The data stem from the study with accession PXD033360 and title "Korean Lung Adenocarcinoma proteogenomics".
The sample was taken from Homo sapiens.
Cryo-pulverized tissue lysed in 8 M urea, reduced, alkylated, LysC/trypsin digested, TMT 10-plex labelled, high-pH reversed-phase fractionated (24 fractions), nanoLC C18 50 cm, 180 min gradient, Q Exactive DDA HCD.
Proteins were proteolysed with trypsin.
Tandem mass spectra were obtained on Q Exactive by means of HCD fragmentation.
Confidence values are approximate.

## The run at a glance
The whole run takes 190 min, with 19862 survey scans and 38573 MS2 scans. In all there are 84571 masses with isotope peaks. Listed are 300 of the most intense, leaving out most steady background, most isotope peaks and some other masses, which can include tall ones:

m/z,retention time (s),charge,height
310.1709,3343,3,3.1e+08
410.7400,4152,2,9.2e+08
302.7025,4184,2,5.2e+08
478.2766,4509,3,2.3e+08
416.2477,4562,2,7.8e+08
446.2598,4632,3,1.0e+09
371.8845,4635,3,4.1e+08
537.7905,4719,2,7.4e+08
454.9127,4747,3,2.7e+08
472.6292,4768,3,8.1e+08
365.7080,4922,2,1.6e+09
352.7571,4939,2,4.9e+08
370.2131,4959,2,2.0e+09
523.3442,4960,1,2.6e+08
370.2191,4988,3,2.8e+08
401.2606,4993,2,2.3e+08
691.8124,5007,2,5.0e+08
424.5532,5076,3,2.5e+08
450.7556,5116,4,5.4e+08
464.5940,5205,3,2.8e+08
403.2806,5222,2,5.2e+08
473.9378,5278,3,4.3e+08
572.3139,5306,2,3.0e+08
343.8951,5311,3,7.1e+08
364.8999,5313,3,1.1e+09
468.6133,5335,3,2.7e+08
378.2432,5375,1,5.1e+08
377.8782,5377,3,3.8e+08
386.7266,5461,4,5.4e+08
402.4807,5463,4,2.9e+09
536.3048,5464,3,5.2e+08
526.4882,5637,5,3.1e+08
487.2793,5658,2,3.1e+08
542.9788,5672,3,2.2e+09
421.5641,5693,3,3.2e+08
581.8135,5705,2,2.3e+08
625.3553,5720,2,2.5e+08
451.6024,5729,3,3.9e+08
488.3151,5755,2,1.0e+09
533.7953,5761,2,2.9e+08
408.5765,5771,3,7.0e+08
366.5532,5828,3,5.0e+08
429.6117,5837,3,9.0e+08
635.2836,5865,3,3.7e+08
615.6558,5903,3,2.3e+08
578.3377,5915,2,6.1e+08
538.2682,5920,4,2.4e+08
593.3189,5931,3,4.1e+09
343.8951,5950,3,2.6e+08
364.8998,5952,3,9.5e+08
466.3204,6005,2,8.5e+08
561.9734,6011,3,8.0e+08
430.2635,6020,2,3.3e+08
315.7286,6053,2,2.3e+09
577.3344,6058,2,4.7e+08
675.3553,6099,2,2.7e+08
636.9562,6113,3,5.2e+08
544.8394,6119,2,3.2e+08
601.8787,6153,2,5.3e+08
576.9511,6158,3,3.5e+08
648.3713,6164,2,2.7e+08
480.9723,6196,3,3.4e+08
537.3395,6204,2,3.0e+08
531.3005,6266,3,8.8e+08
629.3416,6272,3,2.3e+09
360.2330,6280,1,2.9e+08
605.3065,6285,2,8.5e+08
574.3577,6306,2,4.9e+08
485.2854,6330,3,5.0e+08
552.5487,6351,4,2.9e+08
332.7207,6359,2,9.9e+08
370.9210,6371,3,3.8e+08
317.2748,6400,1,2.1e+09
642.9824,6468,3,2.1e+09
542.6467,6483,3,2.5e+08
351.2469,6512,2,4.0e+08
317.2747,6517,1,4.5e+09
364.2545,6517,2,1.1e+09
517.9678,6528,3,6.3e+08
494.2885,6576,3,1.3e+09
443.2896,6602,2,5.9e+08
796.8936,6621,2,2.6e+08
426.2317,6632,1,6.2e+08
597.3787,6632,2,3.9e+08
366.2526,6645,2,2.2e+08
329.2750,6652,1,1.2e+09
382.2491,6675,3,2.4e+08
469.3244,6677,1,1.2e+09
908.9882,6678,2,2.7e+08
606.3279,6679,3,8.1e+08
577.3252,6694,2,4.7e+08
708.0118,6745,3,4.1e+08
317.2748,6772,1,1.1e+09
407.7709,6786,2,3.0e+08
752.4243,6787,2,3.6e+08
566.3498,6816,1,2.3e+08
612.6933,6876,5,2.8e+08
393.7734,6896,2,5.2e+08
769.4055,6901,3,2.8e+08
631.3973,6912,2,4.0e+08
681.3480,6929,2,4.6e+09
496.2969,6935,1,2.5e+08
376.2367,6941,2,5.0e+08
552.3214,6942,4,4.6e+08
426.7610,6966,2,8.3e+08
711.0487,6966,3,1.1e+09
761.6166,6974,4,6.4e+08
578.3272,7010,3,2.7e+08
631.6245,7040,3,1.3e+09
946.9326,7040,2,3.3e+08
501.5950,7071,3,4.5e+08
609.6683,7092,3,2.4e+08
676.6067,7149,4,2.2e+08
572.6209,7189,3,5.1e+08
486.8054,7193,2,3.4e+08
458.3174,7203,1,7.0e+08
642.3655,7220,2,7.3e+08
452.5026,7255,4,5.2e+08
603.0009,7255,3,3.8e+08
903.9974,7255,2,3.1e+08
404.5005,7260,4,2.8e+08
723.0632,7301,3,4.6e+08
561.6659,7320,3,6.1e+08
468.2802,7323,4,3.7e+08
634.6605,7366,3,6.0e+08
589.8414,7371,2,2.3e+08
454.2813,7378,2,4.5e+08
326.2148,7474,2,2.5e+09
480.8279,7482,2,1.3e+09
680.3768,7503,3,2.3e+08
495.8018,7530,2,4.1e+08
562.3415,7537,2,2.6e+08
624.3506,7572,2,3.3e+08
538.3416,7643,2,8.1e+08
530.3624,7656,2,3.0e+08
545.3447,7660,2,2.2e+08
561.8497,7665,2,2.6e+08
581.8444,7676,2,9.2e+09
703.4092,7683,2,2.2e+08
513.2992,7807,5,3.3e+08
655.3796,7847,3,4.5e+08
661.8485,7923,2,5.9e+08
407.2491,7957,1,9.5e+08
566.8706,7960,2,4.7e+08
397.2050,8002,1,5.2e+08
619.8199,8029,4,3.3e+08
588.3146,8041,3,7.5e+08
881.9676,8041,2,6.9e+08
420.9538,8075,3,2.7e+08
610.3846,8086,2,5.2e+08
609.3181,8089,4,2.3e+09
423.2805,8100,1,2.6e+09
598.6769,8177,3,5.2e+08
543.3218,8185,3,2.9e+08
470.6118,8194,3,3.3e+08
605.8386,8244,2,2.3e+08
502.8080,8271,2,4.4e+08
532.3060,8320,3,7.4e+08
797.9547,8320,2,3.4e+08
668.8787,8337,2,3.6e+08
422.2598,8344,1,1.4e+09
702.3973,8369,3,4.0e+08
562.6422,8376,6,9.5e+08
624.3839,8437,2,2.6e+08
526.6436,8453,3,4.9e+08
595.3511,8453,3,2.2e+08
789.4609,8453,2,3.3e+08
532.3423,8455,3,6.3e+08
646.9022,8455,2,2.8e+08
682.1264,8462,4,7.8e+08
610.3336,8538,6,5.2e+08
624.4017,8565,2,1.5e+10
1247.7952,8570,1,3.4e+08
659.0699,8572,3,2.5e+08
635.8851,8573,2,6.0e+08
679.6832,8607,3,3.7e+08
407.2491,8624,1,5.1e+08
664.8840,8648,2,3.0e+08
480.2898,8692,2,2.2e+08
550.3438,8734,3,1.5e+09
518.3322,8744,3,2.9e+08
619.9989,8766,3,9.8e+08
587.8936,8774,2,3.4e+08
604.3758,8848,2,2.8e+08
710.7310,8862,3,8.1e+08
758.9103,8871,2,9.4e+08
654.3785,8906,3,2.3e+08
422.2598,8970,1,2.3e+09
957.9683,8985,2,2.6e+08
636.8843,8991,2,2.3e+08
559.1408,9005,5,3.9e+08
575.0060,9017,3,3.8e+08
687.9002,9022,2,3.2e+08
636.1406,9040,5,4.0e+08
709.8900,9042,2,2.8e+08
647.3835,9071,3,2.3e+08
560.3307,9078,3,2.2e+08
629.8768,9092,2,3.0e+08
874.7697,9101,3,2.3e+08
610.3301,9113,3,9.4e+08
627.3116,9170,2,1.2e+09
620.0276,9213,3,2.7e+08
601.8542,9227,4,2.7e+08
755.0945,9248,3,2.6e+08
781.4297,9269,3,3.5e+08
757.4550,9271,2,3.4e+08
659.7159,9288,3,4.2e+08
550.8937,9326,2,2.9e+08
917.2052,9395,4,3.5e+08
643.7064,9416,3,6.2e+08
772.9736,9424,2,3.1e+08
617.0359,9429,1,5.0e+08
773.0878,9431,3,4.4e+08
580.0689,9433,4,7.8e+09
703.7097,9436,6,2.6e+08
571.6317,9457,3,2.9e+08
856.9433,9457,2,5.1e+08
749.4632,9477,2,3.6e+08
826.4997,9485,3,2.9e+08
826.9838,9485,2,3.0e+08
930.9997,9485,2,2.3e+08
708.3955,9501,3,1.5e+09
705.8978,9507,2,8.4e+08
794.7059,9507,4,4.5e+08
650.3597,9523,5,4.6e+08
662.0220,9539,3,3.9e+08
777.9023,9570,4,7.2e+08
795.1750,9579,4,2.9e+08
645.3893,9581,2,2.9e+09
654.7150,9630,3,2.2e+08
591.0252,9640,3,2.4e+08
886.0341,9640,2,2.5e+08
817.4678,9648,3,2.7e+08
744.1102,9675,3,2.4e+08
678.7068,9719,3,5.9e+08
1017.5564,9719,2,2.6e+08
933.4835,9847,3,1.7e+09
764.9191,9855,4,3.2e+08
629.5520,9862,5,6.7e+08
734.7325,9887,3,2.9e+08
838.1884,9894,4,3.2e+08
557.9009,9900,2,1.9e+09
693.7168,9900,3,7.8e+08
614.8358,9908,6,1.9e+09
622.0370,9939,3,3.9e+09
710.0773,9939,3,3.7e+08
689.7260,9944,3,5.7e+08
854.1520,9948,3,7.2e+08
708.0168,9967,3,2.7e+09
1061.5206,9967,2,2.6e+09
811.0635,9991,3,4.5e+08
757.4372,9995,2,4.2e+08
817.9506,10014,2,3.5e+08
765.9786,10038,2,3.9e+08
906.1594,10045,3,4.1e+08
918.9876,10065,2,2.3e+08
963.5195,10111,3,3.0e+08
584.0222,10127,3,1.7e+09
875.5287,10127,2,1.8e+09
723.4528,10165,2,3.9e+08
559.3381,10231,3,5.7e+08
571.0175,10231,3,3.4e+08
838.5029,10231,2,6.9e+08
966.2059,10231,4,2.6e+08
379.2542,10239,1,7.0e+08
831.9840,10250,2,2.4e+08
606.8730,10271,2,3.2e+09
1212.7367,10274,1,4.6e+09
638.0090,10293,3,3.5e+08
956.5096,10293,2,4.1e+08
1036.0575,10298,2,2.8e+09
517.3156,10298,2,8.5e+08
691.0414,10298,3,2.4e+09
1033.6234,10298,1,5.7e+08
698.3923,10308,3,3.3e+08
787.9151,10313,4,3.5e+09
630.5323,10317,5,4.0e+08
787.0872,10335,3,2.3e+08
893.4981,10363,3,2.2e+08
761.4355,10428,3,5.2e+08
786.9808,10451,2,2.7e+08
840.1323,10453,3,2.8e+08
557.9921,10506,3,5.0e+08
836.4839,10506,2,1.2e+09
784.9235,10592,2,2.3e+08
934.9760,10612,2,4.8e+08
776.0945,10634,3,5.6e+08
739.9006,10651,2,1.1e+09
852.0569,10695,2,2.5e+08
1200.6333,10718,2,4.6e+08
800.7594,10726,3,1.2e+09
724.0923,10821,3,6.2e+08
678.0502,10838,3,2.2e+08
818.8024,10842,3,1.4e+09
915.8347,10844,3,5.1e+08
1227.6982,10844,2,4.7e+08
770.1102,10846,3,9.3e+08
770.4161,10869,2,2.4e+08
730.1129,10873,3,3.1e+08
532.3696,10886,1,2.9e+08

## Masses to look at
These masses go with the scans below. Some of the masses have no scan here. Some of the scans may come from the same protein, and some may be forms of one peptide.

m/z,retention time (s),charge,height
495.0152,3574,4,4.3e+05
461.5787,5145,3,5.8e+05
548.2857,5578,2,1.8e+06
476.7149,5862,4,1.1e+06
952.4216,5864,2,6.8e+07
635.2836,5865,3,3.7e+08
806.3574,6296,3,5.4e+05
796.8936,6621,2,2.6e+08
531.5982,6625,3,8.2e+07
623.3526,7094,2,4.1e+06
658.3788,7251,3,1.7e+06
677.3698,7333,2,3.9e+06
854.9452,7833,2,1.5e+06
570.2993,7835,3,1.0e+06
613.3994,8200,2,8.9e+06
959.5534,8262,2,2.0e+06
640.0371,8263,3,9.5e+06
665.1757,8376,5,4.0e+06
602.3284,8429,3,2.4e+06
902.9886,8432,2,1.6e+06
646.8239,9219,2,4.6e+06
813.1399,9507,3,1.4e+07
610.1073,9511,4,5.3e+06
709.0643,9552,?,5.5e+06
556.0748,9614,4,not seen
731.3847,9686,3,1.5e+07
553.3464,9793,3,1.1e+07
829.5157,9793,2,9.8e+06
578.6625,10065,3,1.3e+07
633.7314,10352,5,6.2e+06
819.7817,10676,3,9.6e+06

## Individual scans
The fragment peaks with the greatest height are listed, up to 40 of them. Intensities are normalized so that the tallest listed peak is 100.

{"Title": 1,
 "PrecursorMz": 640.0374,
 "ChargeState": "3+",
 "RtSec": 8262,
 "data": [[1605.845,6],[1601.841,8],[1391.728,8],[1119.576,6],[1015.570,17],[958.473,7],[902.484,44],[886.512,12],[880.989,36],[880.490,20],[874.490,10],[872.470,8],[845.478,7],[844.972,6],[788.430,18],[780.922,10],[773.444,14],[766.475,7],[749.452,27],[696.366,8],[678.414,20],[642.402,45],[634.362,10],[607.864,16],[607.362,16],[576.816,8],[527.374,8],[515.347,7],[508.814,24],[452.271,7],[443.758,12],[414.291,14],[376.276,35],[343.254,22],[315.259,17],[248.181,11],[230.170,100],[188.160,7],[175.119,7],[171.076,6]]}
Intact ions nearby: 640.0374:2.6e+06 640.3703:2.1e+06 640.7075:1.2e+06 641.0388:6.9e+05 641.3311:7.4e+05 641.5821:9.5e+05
Peak assignments: 376.276 -> y1, 766.475 -> y4, 452.271 -> y5++, 508.814 -> y6++, 1391.728 -> y9, 696.366 -> y9++, 788.430 -> y11++, 343.254 -> b1, 414.291 -> b2, 527.374 -> b3, 642.402 -> b4, 773.444 -> b5, 902.484 -> b6, 1015.570 -> b7, 576.816 -> b8++, 515.347 -> y2-NH3, 678.414 -> y3-NH3, 749.452 -> y4-NH3, 886.512 -> y5-NH3, 443.758 -> y5-NH3++, 315.259 -> a1, 874.490 -> a6, 634.362 -> precursor-NH3+++, 230.170 -> whole tag
Match: (+229.16)-LALDMEIHAYRK(+229.16)
ID confidence: secure, 99%
From: Prelamin-A/C (LMNA, P02545)

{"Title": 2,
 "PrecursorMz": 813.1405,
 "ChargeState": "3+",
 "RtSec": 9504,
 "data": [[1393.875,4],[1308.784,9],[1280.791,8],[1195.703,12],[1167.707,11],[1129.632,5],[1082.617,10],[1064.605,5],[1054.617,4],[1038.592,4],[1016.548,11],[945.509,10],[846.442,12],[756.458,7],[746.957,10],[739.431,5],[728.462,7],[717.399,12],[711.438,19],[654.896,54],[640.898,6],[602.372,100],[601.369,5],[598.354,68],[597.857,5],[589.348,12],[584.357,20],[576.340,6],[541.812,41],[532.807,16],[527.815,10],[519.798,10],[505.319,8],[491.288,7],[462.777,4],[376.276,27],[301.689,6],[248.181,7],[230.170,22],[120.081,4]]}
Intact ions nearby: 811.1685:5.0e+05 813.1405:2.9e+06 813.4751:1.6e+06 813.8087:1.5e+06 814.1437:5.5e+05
Peak assignments: 376.276 -> y1, 505.319 -> y2, 602.372 -> y3, 301.689 -> y3++, 717.399 -> y4, 846.442 -> y5, 945.509 -> y6, 1016.548 -> y7, 1129.632 -> y8, 756.458 -> b4, 462.777 -> b6++, 491.288 -> b7++, 1082.617 -> b8, 541.812 -> b8++, 1195.703 -> b9, 598.354 -> b9++, 1308.784 -> b10, 654.896 -> b10++, 711.438 -> b11++, 746.957 -> b12++, 584.357 -> y3-H2O, 739.431 -> b4-NH3, 1064.605 -> b8-H2O, 532.807 -> b8-H2O++, 589.348 -> b9-H2O++, 728.462 -> a4, 1054.617 -> a8, 1167.707 -> a9, 1280.791 -> a10, 230.170 -> whole tag
Match: (+229.16)-REQIPAGTLLLAVEDPEK(+229.16)
ID confidence: secure, 99%
From: L-fucose kinase (FCSK, Q8N0W3)

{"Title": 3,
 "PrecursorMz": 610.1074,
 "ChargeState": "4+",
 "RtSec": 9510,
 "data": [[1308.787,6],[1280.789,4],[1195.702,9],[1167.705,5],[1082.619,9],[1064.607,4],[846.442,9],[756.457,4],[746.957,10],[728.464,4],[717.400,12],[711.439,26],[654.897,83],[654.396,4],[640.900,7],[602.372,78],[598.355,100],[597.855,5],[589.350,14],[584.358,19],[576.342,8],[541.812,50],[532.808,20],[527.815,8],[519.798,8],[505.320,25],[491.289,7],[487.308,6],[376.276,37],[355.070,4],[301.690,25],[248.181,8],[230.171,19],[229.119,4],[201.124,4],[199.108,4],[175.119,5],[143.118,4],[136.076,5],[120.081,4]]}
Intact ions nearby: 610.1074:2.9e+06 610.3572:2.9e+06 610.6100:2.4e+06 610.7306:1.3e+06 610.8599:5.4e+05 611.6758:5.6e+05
The same neutral mass as scan 2, in a different charge state and at about the same time. The peaks in common include that scan's b11++, b12++, y1, y2, y3, y3++, y4 and y5.
Peak assignments: 376.276 -> y1, 505.320 -> y2, 602.372 -> y3, 301.690 -> y3++, 717.400 -> y4, 846.442 -> y5, 756.457 -> b4, 491.289 -> b7++, 1082.619 -> b8, 541.812 -> b8++, 1195.702 -> b9, 598.355 -> b9++, 1308.787 -> b10, 654.897 -> b10++, 711.439 -> b11++, 746.957 -> b12++, 487.308 -> y2-H2O, 584.358 -> y3-H2O, 1064.607 -> b8-H2O, 532.808 -> b8-H2O++, 589.350 -> b9-H2O++, 728.464 -> a4, 1167.705 -> a9, 1280.789 -> a10, 201.124 -> internal-VE-CO, 229.119 -> internal-VE, 230.171 -> whole tag
Match: (+229.16)-REQIPAGTLLLAVEDPEK(+229.16)
ID confidence: secure, 99%
From: L-fucose kinase (FCSK, Q8N0W3)

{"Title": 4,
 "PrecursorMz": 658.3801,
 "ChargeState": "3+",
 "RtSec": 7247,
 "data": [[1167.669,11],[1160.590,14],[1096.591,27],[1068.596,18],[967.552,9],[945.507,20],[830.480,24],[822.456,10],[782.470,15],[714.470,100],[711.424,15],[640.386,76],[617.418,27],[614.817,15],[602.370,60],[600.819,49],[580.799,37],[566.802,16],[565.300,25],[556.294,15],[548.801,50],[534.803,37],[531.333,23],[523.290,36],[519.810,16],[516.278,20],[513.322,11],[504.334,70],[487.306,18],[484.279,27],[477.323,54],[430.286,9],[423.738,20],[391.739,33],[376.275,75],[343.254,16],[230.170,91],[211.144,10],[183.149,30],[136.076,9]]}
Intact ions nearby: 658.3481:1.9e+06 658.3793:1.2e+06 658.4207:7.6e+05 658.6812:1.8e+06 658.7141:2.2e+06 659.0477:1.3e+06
Peak assignments: 376.275 -> y1, 504.334 -> y2, 617.418 -> y3, 714.470 -> y4, 423.738 -> b5++, 516.278 -> b7++, 1160.590 -> b8, 580.799 -> b8++, 487.306 -> y2-NH3, 519.810 -> y7-H2O++, 782.470 -> b5-CH4SO, 967.552 -> b7-CH4SO, 1096.591 -> b8-CH4SO, 230.170 -> whole tag
Match: (+229.16)-RVM(+15.99)VDANEVPIQK(+229.16)
ID confidence: secure, 99%
From: Glycine amidinotransferase, mitochondrial (GATM, P50440)

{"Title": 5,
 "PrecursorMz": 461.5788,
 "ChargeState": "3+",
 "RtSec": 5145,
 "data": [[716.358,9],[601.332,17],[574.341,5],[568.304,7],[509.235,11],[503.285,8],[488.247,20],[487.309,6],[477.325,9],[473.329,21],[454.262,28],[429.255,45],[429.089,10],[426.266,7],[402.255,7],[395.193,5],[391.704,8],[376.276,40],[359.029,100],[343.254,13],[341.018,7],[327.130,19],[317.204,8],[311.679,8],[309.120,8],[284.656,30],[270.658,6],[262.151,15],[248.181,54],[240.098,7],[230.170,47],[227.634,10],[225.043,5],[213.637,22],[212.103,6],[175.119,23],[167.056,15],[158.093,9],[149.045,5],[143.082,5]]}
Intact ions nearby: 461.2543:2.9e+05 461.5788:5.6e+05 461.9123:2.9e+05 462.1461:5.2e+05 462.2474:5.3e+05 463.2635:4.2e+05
Peak assignments: 175.119 -> y1, 262.151 -> y2, 488.247 -> y4, 601.332 -> y5, 716.358 -> y6, 317.204 -> b1, 454.262 -> b2, 227.634 -> b2++, 568.304 -> b3, 284.656 -> b3++, 391.704 -> b5++, 158.093 -> y1-NH3, 426.266 -> a2, 230.170 -> whole tag
Match: (+229.16)-SHNVDLPESR
ID confidence: secure, 99%
From: Rho GTPase-activating protein 39 (ARHGAP39, Q9C0H5)

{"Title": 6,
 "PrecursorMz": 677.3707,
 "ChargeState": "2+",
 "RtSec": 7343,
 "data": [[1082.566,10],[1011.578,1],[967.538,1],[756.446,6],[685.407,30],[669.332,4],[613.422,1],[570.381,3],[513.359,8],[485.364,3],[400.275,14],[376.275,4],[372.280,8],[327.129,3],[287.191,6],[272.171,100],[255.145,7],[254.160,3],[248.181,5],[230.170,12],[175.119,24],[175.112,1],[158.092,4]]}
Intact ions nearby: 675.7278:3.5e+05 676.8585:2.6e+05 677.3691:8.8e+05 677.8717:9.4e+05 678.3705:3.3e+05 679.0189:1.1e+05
Peak assignments: 175.119 -> y1, 272.171 -> y2, 669.332 -> y6, 287.191 -> b1, 400.275 -> b2, 513.359 -> b3, 570.381 -> b4, 685.407 -> b5, 756.446 -> b6, 967.538 -> b8, 1082.566 -> b9, 158.092 -> y1-NH3, 254.160 -> y2-H2O, 255.145 -> y2-NH3, 372.280 -> a2, 485.364 -> a3, 327.129 -> internal-PND, 230.170 -> whole tag
Match: (+229.16)-GLLGDAPNDPR
ID confidence: secure, 99%
From: Cleavage stimulation factor subunit 2 tau variant (CSTF2T, Q9H0L4) (or a close relative)

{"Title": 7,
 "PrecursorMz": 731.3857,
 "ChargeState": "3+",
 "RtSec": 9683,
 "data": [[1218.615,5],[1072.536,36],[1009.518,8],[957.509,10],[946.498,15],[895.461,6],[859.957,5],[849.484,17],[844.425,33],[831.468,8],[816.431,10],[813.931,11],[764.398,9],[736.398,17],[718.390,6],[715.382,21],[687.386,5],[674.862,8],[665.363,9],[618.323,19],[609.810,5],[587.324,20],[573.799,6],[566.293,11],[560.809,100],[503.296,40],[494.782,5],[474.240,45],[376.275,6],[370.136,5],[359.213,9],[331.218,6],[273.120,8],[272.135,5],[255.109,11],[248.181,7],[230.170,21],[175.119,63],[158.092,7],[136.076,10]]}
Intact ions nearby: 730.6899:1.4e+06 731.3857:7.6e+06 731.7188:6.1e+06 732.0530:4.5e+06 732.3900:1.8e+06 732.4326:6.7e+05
Peak assignments: 175.119 -> y1, 566.293 -> y4, 665.363 -> y5, 736.398 -> y6, 849.484 -> y7, 503.296 -> y8++, 560.809 -> y9++, 618.323 -> y10++, 674.862 -> y11++, 859.957 -> y14++, 359.213 -> b1, 474.240 -> b2, 587.324 -> b3, 715.382 -> b4, 844.425 -> b5, 957.509 -> b6, 1072.536 -> b7, 764.398 -> b11++, 813.931 -> b12++, 895.461 -> b13++, 1009.518 -> b15++, 158.092 -> y1-NH3, 272.135 -> y2-H2O, 273.120 -> y2-NH3, 718.390 -> y6-H2O, 831.468 -> y7-H2O, 494.782 -> y8-NH3++, 1218.615 -> y10-NH3, 609.810 -> y10-NH3++, 331.218 -> a1, 687.386 -> a4, 816.431 -> a5, 136.076 -> immonium Y, 230.170 -> whole tag
Match: (+229.16)-EDLQELN(+0.98)DRLAVYIDR
ID confidence: secure, 99%
From: Prelamin-A/C (LMNA, P02545)

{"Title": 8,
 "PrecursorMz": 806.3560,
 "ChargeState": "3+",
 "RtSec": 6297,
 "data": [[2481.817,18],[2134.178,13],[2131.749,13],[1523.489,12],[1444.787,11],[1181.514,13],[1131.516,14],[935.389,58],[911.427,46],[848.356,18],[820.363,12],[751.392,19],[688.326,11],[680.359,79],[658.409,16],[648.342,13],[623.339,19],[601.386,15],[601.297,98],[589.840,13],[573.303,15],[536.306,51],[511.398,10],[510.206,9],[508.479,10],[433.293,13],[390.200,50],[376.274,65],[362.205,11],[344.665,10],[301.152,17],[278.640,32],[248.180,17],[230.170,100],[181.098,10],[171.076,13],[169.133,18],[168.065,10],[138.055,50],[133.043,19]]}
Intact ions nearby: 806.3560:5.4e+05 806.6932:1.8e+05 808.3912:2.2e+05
Peak assignments: 376.274 -> y1, 536.306 -> y2, 623.339 -> y3, 680.359 -> y4, 751.392 -> y5, 911.427 -> y6, 601.297 -> b3, 688.326 -> b4, 848.356 -> b5, 935.389 -> b6, 1131.516 -> b8, 573.303 -> a3, 820.363 -> a5, 133.043 -> immonium C(cam), 230.170 -> whole tag
Match: (+229.16)-PNC(+57.02)SC(+57.02)SPVGSC(+57.02)AC(+57.02)AGSC(+57.02)K(+229.16)
ID confidence: secure, 99%
From: Metallothionein-1X (MT1X, P80297)

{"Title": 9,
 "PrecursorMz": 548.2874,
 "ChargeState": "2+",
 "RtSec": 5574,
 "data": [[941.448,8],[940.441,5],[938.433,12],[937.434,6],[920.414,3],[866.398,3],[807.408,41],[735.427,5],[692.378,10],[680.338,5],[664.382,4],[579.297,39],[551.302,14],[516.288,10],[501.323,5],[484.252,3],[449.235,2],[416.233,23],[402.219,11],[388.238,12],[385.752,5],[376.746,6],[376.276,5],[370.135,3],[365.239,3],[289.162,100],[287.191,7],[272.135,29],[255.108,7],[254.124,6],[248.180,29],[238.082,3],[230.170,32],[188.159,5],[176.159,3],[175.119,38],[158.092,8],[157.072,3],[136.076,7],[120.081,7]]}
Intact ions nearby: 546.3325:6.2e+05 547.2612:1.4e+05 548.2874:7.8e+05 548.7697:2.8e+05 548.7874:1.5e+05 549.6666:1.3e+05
Peak assignments: 175.119 -> y1, 289.162 -> y2, 680.338 -> y5, 287.191 -> b1, 416.233 -> b2, 579.297 -> b3, 692.378 -> b4, 807.408 -> b5, 158.092 -> y1-NH3, 272.135 -> y2-NH3, 388.238 -> a2, 551.302 -> a3, 664.382 -> a4, 136.076 -> immonium Y, 230.170 -> whole tag
Match: (+229.16)-GEYIDNR
ID confidence: secure, 99%
From: B-cell linker protein (BLNK, Q8WV28)

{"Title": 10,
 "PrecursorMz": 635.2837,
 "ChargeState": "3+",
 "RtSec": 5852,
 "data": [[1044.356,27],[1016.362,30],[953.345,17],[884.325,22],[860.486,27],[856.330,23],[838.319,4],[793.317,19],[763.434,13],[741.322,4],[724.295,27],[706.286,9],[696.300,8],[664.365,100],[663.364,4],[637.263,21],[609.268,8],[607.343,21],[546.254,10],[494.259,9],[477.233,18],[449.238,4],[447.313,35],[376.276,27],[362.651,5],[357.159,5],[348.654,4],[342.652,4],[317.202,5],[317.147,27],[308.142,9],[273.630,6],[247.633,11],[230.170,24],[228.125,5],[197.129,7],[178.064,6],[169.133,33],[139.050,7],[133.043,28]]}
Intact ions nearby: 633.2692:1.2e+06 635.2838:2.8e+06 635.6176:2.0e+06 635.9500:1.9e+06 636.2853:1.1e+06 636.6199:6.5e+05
Peak assignments: 376.276 -> y1, 447.313 -> y2, 607.343 -> y3, 664.365 -> y4, 763.434 -> y5, 860.486 -> y6, 317.202 -> b1, 477.233 -> b2, 637.263 -> b3, 724.295 -> b4, 884.325 -> b5, 1044.356 -> b6, 706.286 -> b4-H2O, 449.238 -> a2, 609.268 -> a3, 696.300 -> a4, 856.330 -> a5, 1016.362 -> a6, 169.133 -> internal-PV-CO, 197.129 -> internal-PV, 357.159 -> internal-C(+57.02)PV, 133.043 -> immonium C(cam), 230.170 -> whole tag
Match: (+229.16)-SC(+57.02)C(+57.02)SC(+57.02)C(+57.02)PVGC(+57.02)AK(+229.16)
ID confidence: secure, 99%
From: Metallothionein-1X (MT1X, P80297) (or a close relative)

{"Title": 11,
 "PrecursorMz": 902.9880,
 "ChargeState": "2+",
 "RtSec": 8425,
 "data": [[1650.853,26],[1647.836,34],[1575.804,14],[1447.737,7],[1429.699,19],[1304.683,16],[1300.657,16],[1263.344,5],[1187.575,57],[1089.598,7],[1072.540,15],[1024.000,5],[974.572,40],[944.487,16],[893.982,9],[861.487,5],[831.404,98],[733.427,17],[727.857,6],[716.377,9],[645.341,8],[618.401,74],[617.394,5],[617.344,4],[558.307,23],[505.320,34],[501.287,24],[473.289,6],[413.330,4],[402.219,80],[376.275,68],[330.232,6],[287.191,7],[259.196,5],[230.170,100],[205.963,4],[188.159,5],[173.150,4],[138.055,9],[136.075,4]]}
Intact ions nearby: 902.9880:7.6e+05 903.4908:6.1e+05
Peak assignments: 376.275 -> y1, 505.320 -> y2, 618.401 -> y3, 733.427 -> y4, 861.487 -> y5, 974.572 -> y6, 1089.598 -> y7, 1304.683 -> y10, 287.191 -> b1, 402.219 -> b2, 501.287 -> b3, 558.307 -> b4, 645.341 -> b5, 716.377 -> b6, 831.404 -> b7, 944.487 -> b8, 1072.540 -> b9, 1187.575 -> b10, 1300.657 -> b11, 1429.699 -> b12, 259.196 -> a1, 473.289 -> a3, 617.344 -> a5, 893.982 -> precursor-H2O++, 230.170 -> whole tag
Match: (+229.16)-GDVGSADIQDLEK(+229.16)
ID confidence: secure, 99%
From: Signal recognition particle receptor subunit beta (SRPRB, Q9Y5M8)

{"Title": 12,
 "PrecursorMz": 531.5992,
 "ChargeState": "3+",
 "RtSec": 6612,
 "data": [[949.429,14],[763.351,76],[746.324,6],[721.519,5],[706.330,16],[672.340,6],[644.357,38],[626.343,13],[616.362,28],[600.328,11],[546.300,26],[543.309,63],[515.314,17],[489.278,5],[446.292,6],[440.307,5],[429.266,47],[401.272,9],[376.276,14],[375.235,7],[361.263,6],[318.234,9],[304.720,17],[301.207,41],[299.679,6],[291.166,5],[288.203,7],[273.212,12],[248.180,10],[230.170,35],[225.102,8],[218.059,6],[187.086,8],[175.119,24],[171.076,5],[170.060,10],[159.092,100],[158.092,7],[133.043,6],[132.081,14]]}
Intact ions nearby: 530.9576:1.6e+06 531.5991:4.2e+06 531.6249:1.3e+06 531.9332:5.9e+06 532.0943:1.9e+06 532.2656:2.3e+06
Peak assignments: 175.119 -> y1, 288.203 -> y2, 375.235 -> y3, 489.278 -> y4, 546.300 -> y5, 706.330 -> y6, 763.351 -> y7, 949.429 -> y8, 301.207 -> b1, 429.266 -> b2, 543.309 -> b3, 644.357 -> b4, 158.092 -> y1-NH3, 746.324 -> y7-NH3, 626.343 -> b4-H2O, 273.212 -> a1, 401.272 -> a2, 515.314 -> a3, 616.362 -> a4, 218.059 -> internal-GC(+57.02), 133.043 -> immonium C(cam), 159.092 -> immonium W, 230.170 -> whole tag
Match: (+229.16)-AQNTWGC(+57.02)GNSLR
ID confidence: secure, 99%
From: Prelamin-A/C (LMNA, P02545)

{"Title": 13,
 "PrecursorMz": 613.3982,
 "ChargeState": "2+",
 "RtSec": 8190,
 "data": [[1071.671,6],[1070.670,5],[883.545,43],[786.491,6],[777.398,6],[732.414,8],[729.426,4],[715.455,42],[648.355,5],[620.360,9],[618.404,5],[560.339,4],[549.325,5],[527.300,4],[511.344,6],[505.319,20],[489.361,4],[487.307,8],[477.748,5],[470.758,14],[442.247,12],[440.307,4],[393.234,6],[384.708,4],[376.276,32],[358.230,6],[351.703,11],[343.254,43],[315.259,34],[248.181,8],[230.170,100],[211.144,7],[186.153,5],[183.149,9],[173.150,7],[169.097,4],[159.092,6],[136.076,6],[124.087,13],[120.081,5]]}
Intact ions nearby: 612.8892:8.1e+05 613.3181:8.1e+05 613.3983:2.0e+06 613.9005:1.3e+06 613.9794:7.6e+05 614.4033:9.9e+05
Peak assignments: 376.276 -> y1, 489.361 -> y2, 618.404 -> y3, 715.455 -> y4, 358.230 -> y4++, 786.491 -> y5, 883.545 -> y6, 343.254 -> b1, 440.307 -> b2, 511.344 -> b3, 315.259 -> a1, 169.097 -> internal-PA, 230.170 -> whole tag
Match: (+229.16)-LPAPELK(+229.16)
ID confidence: secure, 99%
From: Uncharacterized protein C18orf63 (C18orf63, Q68DL7)

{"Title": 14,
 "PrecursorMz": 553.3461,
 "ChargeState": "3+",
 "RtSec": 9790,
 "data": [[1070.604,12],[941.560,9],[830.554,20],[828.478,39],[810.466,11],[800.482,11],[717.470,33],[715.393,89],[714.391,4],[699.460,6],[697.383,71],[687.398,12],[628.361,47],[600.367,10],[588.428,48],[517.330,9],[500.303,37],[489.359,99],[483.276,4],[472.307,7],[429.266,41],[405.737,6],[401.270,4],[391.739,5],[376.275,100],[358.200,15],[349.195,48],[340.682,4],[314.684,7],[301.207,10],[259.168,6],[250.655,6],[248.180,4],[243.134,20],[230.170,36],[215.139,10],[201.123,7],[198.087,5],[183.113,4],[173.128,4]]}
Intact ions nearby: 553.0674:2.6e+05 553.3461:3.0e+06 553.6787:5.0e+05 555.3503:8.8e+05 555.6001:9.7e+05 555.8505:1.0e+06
Peak assignments: 376.275 -> y1, 489.359 -> y2, 588.428 -> y3, 717.470 -> y4, 830.554 -> y5, 301.207 -> b1, 429.266 -> b2, 500.303 -> b3, 628.361 -> b4, 715.393 -> b5, 828.478 -> b6, 941.560 -> b7, 1070.604 -> b8, 699.460 -> y4-H2O, 483.276 -> b3-NH3, 697.383 -> b5-H2O, 810.466 -> b6-H2O, 401.270 -> a2, 472.307 -> a3, 600.367 -> a4, 687.398 -> a5, 800.482 -> a6, 173.128 -> internal-SI-CO, 183.113 -> internal-SI-H2O, 201.123 -> internal-SI, 215.139 -> internal-LE-CO, 243.134 -> internal-LE, 230.170 -> whole tag
Match: (+229.16)-AQAQSILEVLK(+229.16)
ID confidence: secure, 99%
From: Zinc finger ZZ-type and EF-hand domain-containing protein 1 (ZZEF1, O43149)

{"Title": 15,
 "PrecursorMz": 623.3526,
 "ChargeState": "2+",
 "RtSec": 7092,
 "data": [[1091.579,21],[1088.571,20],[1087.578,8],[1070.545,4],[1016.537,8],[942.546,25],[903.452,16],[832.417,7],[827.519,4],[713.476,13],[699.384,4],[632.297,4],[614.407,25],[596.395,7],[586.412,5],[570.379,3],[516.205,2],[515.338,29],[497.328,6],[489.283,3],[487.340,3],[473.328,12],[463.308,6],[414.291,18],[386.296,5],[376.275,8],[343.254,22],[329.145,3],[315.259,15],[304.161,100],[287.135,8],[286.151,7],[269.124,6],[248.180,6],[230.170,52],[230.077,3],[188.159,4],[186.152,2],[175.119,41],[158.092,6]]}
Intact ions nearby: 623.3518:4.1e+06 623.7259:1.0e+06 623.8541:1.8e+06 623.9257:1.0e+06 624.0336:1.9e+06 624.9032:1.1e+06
Peak assignments: 175.119 -> y1, 304.161 -> y2, 632.297 -> y5, 832.417 -> y7, 903.452 -> y8, 343.254 -> b1, 414.291 -> b2, 515.338 -> b3, 614.407 -> b4, 713.476 -> b5, 827.519 -> b6, 942.546 -> b7, 158.092 -> y1-NH3, 286.151 -> y2-H2O, 287.135 -> y2-NH3, 516.205 -> y4-NH3, 497.328 -> b3-H2O, 596.395 -> b4-H2O, 315.259 -> a1, 386.296 -> a2, 487.340 -> a3, 586.412 -> a4, 230.077 -> internal-ND, 329.145 -> internal-VND, 230.170 -> whole tag
Match: (+229.16)-LATVVNDER
ID confidence: secure, 99%
From: Pre-mRNA-splicing factor SYF1 (XAB2, Q9HCS7)

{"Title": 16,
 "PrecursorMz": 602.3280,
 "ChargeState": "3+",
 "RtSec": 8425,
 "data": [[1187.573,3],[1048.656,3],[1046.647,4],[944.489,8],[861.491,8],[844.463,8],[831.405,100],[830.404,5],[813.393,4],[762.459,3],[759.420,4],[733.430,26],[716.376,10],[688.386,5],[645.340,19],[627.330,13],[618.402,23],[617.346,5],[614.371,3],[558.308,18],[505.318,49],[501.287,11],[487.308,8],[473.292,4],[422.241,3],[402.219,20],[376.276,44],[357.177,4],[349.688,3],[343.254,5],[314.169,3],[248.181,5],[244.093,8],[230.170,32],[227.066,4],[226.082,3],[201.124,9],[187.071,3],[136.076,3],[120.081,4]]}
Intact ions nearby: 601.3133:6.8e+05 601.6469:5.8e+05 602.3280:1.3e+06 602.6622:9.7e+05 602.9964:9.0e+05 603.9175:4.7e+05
The same neutral mass as scan 11, in a different charge state and at about the same time. The peaks in common include that scan's b7, b8, b10, y1, y2, y3, y4 and y5.
Peak assignments: 376.276 -> y1, 505.318 -> y2, 618.402 -> y3, 733.430 -> y4, 861.491 -> y5, 402.219 -> b2, 501.287 -> b3, 558.308 -> b4, 645.340 -> b5, 716.376 -> b6, 831.405 -> b7, 944.489 -> b8, 1187.573 -> b10, 487.308 -> y2-H2O, 844.463 -> y5-NH3, 422.241 -> y5-H2O++, 627.330 -> b5-H2O, 813.393 -> b7-H2O, 473.292 -> a3, 617.346 -> a5, 688.386 -> a6, 187.071 -> internal-AD, 244.093 -> internal-QD, 357.177 -> internal-DIQ, 230.170 -> whole tag
Match: (+229.16)-GDVGSADIQDLEK(+229.16)
ID confidence: secure, 99%
From: Signal recognition particle receptor subunit beta (SRPRB, Q9Y5M8)

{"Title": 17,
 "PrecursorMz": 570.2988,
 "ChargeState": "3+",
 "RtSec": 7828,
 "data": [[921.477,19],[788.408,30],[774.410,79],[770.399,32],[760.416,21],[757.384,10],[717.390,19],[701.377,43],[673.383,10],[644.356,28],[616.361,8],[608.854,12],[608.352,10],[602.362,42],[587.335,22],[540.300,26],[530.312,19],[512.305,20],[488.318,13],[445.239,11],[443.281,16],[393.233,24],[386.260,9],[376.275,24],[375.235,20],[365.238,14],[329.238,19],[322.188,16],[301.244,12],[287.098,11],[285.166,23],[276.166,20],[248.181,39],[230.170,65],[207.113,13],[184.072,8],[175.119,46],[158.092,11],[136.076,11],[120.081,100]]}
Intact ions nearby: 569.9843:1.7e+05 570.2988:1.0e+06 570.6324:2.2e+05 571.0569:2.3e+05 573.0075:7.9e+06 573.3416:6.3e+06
Peak assignments: 175.119 -> y1, 276.166 -> y2, 375.235 -> y3, 488.318 -> y4, 602.362 -> y5, 717.390 -> y6, 774.410 -> y7, 921.477 -> y8, 329.238 -> b1, 386.260 -> b2, 443.281 -> b3, 530.312 -> b4, 587.335 -> b5, 644.356 -> b6, 701.377 -> b7, 788.408 -> b8, 158.092 -> y1-NH3, 757.384 -> y7-NH3, 512.305 -> b4-H2O, 770.399 -> b8-H2O, 301.244 -> a1, 616.361 -> a6, 673.383 -> a7, 760.416 -> a8, 287.098 -> internal-GDN, 120.081 -> immonium F, 230.170 -> whole tag
Match: (+229.16)-VGGSGGGSFGDNLVTR
ID confidence: secure, 99%
From: Prelamin-A/C (LMNA, P02545)

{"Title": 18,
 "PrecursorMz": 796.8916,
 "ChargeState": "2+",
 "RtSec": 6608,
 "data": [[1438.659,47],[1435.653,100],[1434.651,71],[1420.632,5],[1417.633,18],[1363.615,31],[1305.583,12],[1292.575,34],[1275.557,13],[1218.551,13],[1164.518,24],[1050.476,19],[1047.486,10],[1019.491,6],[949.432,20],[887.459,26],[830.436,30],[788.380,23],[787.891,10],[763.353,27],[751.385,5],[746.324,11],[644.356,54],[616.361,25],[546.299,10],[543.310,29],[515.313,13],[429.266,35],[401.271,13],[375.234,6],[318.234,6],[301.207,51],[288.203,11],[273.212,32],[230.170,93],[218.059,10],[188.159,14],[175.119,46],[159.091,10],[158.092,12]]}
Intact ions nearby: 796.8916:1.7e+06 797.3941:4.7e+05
The same neutral mass as scan 12, in a different charge state and at about the same time. Shared peaks include that scan's b3, b4, y1, y2, y3, y5, y7 and y8.
Peak assignments: 175.119 -> y1, 288.203 -> y2, 375.234 -> y3, 546.299 -> y5, 763.353 -> y7, 949.432 -> y8, 1050.476 -> y9, 1164.518 -> y10, 1292.575 -> y11, 301.207 -> b1, 429.266 -> b2, 543.310 -> b3, 644.356 -> b4, 830.436 -> b5, 887.459 -> b6, 1047.486 -> b7, 1218.551 -> b9, 1305.583 -> b10, 158.092 -> y1-NH3, 746.324 -> y7-NH3, 1275.557 -> y11-NH3, 273.212 -> a1, 401.271 -> a2, 515.313 -> a3, 616.361 -> a4, 1019.491 -> a7, 787.891 -> precursor-H2O++, 788.380 -> precursor-NH3++, 218.059 -> internal-GC(+57.02), 159.091 -> immonium W, 230.170 -> whole tag
Match: (+229.16)-AQNTWGC(+57.02)GNSLR
ID confidence: secure, 99%
From: Prelamin-A/C (LMNA, P02545)

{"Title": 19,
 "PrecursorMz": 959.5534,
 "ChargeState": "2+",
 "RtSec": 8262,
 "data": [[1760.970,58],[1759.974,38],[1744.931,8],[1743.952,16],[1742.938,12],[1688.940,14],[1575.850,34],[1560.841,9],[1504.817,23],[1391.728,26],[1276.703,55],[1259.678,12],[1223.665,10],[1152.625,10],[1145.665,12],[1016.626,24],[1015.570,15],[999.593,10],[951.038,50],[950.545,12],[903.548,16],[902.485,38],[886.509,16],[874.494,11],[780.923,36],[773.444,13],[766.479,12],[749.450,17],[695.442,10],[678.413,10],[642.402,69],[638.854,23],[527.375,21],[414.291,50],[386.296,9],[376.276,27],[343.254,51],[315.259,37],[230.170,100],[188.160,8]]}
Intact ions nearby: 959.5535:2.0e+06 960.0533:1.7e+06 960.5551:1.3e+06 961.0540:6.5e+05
Same neutral mass as scan 1, at another charge and at about the same time. Recurring here: that scan's b3, b4, b5, b6, b7, y1, y4 and y9.
Peak assignments: 376.276 -> y1, 695.442 -> y3, 766.479 -> y4, 1016.626 -> y6, 1145.665 -> y7, 1276.703 -> y8, 638.854 -> y8++, 1391.728 -> y9, 1504.817 -> y10, 1575.850 -> y11, 343.254 -> b1, 414.291 -> b2, 527.375 -> b3, 642.402 -> b4, 773.444 -> b5, 902.485 -> b6, 1015.570 -> b7, 1152.625 -> b8, 1223.665 -> b9, 678.413 -> y3-NH3, 749.450 -> y4-NH3, 886.509 -> y5-NH3, 999.593 -> y6-NH3, 1259.678 -> y8-NH3, 315.259 -> a1, 386.296 -> a2, 874.494 -> a6, 950.545 -> precursor-H2O++, 951.038 -> precursor-NH3++, 230.170 -> whole tag
Match: (+229.16)-LALDMEIHAYRK(+229.16)
ID confidence: secure, 99%
From: Prelamin-A/C (LMNA, P02545)

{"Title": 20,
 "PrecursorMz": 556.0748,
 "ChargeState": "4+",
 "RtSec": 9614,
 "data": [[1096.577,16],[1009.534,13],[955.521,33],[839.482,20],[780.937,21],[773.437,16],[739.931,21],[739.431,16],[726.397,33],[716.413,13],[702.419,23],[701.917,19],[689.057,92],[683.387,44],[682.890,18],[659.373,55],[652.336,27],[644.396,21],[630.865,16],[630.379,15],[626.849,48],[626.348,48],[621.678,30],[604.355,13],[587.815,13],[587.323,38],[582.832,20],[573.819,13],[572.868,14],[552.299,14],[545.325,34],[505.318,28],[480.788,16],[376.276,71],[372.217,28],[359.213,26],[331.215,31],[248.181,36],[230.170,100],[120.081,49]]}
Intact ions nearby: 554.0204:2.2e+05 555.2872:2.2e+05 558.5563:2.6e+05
Peak assignments: 376.276 -> y1, 505.318 -> y2, 331.215 -> y3++, 480.788 -> y6++, 582.832 -> y8++, 626.348 -> y9++, 682.890 -> y10++, 739.431 -> y11++, 545.325 -> y12+++, 359.213 -> b1, 587.323 -> b3, 372.217 -> b4++, 630.865 -> b9++, 659.373 -> b10++, 644.396 -> y3-NH3, 773.437 -> y4-NH3, 726.397 -> b4-NH3, 839.482 -> b5-NH3, 120.081 -> immonium F, 230.170 -> whole tag, 626.849 -> y9++ isotope, 683.387 -> y10++ isotope, 739.931 -> y11++ isotope
Match: (+229.16)-ELDRLLSGFGLEREK(+229.16) as its M+1 isotope
ID confidence: secure, 99%
From: Tensin-1 (TNS1, Q9HBL0)

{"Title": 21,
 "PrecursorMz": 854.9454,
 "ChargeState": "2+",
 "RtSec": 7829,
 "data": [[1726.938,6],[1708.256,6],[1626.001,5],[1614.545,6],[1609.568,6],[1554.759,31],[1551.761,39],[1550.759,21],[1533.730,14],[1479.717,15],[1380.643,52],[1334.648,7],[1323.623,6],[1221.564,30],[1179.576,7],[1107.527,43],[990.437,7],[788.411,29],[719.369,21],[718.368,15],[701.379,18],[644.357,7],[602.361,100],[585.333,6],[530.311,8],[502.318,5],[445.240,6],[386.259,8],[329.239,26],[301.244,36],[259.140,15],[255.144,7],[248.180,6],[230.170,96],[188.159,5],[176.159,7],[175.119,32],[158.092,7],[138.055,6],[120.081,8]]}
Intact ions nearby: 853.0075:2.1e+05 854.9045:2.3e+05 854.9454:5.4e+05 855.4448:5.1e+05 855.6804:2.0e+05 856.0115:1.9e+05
Same neutral mass as scan 17, in a different charge state and at about the same time. Shared peaks include scan 17's b1, b2, b4, b6, b7, b8, y1 and y5.
Peak assignments: 175.119 -> y1, 602.361 -> y5, 1179.576 -> y12, 1323.623 -> y14, 1380.643 -> y15, 329.239 -> b1, 386.259 -> b2, 530.311 -> b4, 644.357 -> b6, 701.379 -> b7, 788.411 -> b8, 1107.527 -> b11, 1221.564 -> b12, 1334.648 -> b13, 158.092 -> y1-NH3, 259.140 -> y2-NH3, 585.333 -> y5-NH3, 301.244 -> a1, 502.318 -> a4, 120.081 -> immonium F, 230.170 -> whole tag
Match: (+229.16)-VGGSGGGSFGDNLVTR
ID confidence: secure, 99%
From: Prelamin-A/C (LMNA, P02545)

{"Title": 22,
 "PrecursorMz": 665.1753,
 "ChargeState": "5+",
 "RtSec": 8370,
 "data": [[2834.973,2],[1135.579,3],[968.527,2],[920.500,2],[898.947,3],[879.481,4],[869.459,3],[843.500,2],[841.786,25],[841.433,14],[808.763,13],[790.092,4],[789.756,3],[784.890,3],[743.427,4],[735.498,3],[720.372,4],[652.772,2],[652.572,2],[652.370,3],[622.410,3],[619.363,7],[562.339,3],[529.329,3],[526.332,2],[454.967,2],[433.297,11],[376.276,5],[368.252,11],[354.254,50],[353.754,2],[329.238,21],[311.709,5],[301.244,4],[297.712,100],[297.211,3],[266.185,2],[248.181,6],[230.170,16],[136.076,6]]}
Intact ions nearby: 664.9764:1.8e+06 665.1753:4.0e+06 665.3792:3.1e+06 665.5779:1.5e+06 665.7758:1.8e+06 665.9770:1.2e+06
Peak assignments: 376.276 -> y1, 433.297 -> y2, 562.339 -> y3, 619.363 -> y4, 869.459 -> y6, 968.527 -> y7, 720.372 -> y11++, 784.890 -> y12++, 841.433 -> y13++, 898.947 -> y14++, 789.756 -> y17+++, 808.763 -> y18+++, 841.786 -> y19+++, 879.481 -> y20+++, 329.238 -> b1, 622.410 -> b4-CH4SO, 735.498 -> b5-CH4SO, 301.244 -> a1, 652.370 -> precursor-CH4SO^5, 529.329 -> internal-GNK(+229.16), 136.076 -> immonium Y, 230.170 -> whole tag, 652.572 -> precursor-CH4SO^5 isotope, 652.772 -> precursor-CH4SO^5 2nd isotope, 790.092 -> y17+++ isotope
Match: (+229.16)-VPM(+15.99)ILVGNK(+229.16)VDLEGEREVSYGEGK(+229.16)
ID confidence: secure, 99%
From: Ras-related protein Rap-2b (RAP2B, P61225)

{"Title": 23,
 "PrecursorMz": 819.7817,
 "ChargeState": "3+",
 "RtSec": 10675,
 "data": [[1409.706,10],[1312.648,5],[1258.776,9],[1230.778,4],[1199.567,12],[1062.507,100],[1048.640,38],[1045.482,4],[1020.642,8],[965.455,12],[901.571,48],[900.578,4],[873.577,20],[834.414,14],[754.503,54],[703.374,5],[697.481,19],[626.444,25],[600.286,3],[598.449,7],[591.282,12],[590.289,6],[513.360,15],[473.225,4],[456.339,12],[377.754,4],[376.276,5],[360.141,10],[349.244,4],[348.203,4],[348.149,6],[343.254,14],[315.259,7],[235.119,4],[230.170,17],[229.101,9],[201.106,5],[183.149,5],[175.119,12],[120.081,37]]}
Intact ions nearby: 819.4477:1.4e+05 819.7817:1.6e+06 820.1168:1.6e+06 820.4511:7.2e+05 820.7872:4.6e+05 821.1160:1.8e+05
Peak assignments: 175.119 -> y1, 590.289 -> y5, 703.374 -> y6, 834.414 -> y7, 965.455 -> y8, 1062.507 -> y9, 1199.567 -> y10, 600.286 -> y10++, 1312.648 -> y11, 1409.706 -> y12, 343.254 -> b1, 456.339 -> b2, 513.360 -> b3, 626.444 -> b4, 697.481 -> b5, 754.503 -> b6, 901.571 -> b7, 1048.640 -> b8, 1258.776 -> b10, 1045.482 -> y9-NH3, 591.282 -> y10-H2O++, 315.259 -> a1, 598.449 -> a4, 873.577 -> a7, 1020.642 -> a8, 1230.778 -> a10, 201.106 -> internal-PM-CO, 229.101 -> internal-PM, 235.119 -> internal-HP, 348.203 -> internal-PLH, 360.141 -> internal-PMM, 473.225 -> internal-PMMI, 120.081 -> immonium F, 230.170 -> whole tag
Match: (+229.16)-LLGLAGFFPLHPMMITNAER
ID confidence: secure, 99%
From: Small ribosomal subunit protein bS16m (MRPS16, Q9Y3D3)

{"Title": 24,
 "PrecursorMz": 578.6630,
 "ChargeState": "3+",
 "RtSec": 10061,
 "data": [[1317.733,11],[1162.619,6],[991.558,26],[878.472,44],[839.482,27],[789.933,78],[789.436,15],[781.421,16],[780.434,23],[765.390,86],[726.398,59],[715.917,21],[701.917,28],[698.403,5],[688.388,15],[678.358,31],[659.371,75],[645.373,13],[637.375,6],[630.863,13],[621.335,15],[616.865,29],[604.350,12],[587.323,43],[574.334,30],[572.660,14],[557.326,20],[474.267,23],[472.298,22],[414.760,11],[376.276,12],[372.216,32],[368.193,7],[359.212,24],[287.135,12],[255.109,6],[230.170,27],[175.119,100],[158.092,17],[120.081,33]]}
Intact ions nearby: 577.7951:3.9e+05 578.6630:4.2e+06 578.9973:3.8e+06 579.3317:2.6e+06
Peak assignments: 175.119 -> y1, 474.267 -> y4, 621.335 -> y5, 678.358 -> y6, 765.390 -> y7, 878.472 -> y8, 991.558 -> y9, 574.334 -> y10++, 688.388 -> y12++, 359.212 -> b1, 472.298 -> b2, 587.323 -> b3, 372.216 -> b4++, 557.326 -> b8++, 630.863 -> b9++, 1317.733 -> b10, 659.371 -> b10++, 715.917 -> b11++, 780.434 -> b12++, 158.092 -> y1-NH3, 287.135 -> y2-NH3, 726.398 -> b4-NH3, 839.482 -> b5-NH3, 572.660 -> precursor-H2O+++, 120.081 -> immonium F, 230.170 -> whole tag
Match: (+229.16)-ELDRLLSGFGLER
ID confidence: secure, 99%
From: Tensin-1 (TNS1, Q9HBL0)

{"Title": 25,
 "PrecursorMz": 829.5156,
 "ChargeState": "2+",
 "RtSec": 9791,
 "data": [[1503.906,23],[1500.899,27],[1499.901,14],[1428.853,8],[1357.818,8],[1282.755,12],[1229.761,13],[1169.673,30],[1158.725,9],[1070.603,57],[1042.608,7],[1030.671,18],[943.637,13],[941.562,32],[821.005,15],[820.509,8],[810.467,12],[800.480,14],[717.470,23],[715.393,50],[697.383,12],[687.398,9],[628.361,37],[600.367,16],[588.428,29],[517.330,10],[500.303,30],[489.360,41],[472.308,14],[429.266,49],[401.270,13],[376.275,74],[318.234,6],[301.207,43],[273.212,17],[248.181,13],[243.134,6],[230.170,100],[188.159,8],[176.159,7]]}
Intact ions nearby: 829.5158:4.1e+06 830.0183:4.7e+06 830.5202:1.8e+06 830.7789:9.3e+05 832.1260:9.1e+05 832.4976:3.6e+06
The same neutral mass as scan 14, at another charge and at about the same time. Recurring here: scan 14's b4, b5, b7, b8, y1, y2, y3 and y4.
Peak assignments: 376.275 -> y1, 489.360 -> y2, 588.428 -> y3, 717.470 -> y4, 943.637 -> y6, 1030.671 -> y7, 1158.725 -> y8, 1229.761 -> y9, 1357.818 -> y10, 301.207 -> b1, 429.266 -> b2, 500.303 -> b3, 628.361 -> b4, 715.393 -> b5, 941.562 -> b7, 1070.603 -> b8, 1169.673 -> b9, 1282.755 -> b10, 697.383 -> b5-H2O, 810.467 -> b6-H2O, 273.212 -> a1, 401.270 -> a2, 472.308 -> a3, 600.367 -> a4, 687.398 -> a5, 1042.608 -> a8, 820.509 -> precursor-H2O++, 821.005 -> precursor-NH3++, 243.134 -> internal-LE, 230.170 -> whole tag
Match: (+229.16)-AQAQSILEVLK(+229.16)
ID confidence: secure, 99%
From: Zinc finger ZZ-type and EF-hand domain-containing protein 1 (ZZEF1, O43149)

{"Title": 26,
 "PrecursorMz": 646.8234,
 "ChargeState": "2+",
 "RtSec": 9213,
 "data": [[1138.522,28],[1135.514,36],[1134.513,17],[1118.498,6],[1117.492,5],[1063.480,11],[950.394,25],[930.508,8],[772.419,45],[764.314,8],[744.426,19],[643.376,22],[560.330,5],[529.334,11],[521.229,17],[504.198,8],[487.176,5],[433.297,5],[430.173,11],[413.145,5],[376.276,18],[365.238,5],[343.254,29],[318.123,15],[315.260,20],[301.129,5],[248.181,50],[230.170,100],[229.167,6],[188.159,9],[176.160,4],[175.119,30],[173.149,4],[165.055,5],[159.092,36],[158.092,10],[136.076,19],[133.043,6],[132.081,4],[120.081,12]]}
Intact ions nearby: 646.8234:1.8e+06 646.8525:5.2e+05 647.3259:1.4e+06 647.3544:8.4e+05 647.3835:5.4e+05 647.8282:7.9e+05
Peak assignments: 175.119 -> y1, 521.229 -> y3, 764.314 -> y5, 950.394 -> y6, 343.254 -> b1, 529.334 -> b2, 643.376 -> b3, 772.419 -> b4, 158.092 -> y1-NH3, 318.123 -> y2-NH3, 504.198 -> y3-NH3, 315.260 -> a1, 744.426 -> a4, 301.129 -> internal-WN, 430.173 -> internal-WNE, 133.043 -> immonium C(cam), 159.092 -> immonium W, 230.170 -> whole tag
Match: (+229.16)-LWNEWC(+57.02)R
ID confidence: secure, 99%
From: Proteasome assembly chaperone 1 (PSMG1, O95456)

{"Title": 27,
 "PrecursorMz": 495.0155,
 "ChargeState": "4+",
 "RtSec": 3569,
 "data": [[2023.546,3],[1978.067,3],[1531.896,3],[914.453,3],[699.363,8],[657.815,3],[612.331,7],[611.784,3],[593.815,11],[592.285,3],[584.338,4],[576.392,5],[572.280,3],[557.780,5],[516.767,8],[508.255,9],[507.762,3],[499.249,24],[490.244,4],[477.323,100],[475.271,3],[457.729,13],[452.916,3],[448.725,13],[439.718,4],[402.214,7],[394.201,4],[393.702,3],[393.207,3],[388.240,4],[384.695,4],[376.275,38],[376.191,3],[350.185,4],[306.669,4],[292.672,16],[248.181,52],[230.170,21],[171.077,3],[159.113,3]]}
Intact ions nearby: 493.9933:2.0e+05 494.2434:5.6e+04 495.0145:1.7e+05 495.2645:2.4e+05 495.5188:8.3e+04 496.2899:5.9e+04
Peak assignments: 376.275 -> y1, 477.323 -> y2, 576.392 -> y3, 388.240 -> b2, 475.271 -> b3, 612.331 -> b4, 306.669 -> b4++, 699.363 -> b5, 350.185 -> b5++, 393.702 -> b6++, 914.453 -> b7, 457.729 -> b7++, 508.255 -> b8++, 572.280 -> b9++, 657.815 -> b12++, 384.695 -> b6-H2O++, 448.725 -> b7-H2O++, 499.249 -> b8-H2O++, 592.285 -> b10-NH3++, 584.338 -> a4, 230.170 -> whole tag
Match: (+229.16)-ASSHSSQTQGGGSVTK(+229.16)
ID confidence: secure, 99%
From: Prelamin-A/C (LMNA, P02545)

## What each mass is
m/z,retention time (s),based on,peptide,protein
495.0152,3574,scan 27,(+229.16)-ASSHSSQTQGGGSVTK(+229.16),LMNA
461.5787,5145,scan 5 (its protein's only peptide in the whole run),(+229.16)-SHNVDLPESR,ARHGAP39 (rests on one peptide)
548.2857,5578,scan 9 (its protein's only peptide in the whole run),(+229.16)-GEYIDNR,BLNK (rests on one peptide)
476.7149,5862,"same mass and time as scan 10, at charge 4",(+229.16)-SC(+57.02)C(+57.02)SC(+57.02)C(+57.02)PVGC(+57.02)AK(+229.16),MT1X (or a close relative)
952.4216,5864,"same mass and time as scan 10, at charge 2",(+229.16)-SC(+57.02)C(+57.02)SC(+57.02)C(+57.02)PVGC(+57.02)AK(+229.16),MT1X (or a close relative)
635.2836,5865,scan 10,(+229.16)-SC(+57.02)C(+57.02)SC(+57.02)C(+57.02)PVGC(+57.02)AK(+229.16),MT1X (or a close relative)
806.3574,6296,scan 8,(+229.16)-PNC(+57.02)SC(+57.02)SPVGSC(+57.02)AC(+57.02)AGSC(+57.02)K(+229.16),MT1X
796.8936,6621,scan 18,(+229.16)-AQNTWGC(+57.02)GNSLR,LMNA
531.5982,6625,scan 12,(+229.16)-AQNTWGC(+57.02)GNSLR,LMNA
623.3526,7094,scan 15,(+229.16)-LATVVNDER,XAB2
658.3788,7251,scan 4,(+229.16)-RVM(+15.99)VDANEVPIQK(+229.16),GATM
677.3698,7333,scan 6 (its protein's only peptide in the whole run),(+229.16)-GLLGDAPNDPR,CSTF2T (or a close relative) (rests on one peptide)
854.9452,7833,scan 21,(+229.16)-VGGSGGGSFGDNLVTR,LMNA
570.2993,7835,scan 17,(+229.16)-VGGSGGGSFGDNLVTR,LMNA
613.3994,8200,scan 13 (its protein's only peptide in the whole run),(+229.16)-LPAPELK(+229.16),C18orf63 (rests on one peptide)
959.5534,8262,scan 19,(+229.16)-LALDMEIHAYRK(+229.16),LMNA
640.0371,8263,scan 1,(+229.16)-LALDMEIHAYRK(+229.16),LMNA
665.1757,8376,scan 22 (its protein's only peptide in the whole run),(+229.16)-VPM(+15.99)ILVGNK(+229.16)VDLEGEREVSYGEGK(+229.16),RAP2B (rests on one peptide)
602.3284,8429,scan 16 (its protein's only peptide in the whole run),(+229.16)-GDVGSADIQDLEK(+229.16),SRPRB (rests on one peptide)
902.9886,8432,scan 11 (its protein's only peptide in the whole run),(+229.16)-GDVGSADIQDLEK(+229.16),SRPRB (rests on one peptide)
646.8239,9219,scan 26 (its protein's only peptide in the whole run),(+229.16)-LWNEWC(+57.02)R,PSMG1 (rests on one peptide)
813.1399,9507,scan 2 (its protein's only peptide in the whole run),(+229.16)-REQIPAGTLLLAVEDPEK(+229.16),FCSK (rests on one peptide)
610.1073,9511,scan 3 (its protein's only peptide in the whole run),(+229.16)-REQIPAGTLLLAVEDPEK(+229.16),FCSK (rests on one peptide)
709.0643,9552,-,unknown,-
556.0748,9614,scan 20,(+229.16)-ELDRLLSGFGLEREK(+229.16) as its M+1 isotope,TNS1
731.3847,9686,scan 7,(+229.16)-EDLQELN(+0.98)DRLAVYIDR,LMNA
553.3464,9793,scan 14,(+229.16)-AQAQSILEVLK(+229.16),ZZEF1
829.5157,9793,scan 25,(+229.16)-AQAQSILEVLK(+229.16),ZZEF1
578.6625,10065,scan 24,(+229.16)-ELDRLLSGFGLER,TNS1
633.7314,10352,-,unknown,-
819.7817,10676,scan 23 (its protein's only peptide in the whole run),(+229.16)-LLGLAGFFPLHPMMITNAER,MRPS16 (rests on one peptide)

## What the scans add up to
- Scans 1, 7, 12, 17, 18, 19, 21 and 27: 5 peptides of Prelamin-A/C (LMNA, P02545). These scans cover residues 33-48, 367-378, 402-417, 516-527 and 629-644 of its 664 residues.
- Scans 8 and 10: 2 peptides of Metallothionein-1X (MT1X, P80297). These scans cover residues 3-20 and 32-43 of its 61 residues. 1 of the peptides could also come from a close relative.
- Scans 20 and 24: 2 peptides of Tensin-1 (TNS1, Q9HBL0). These scans cover residues 564-578 of its 1839 residues.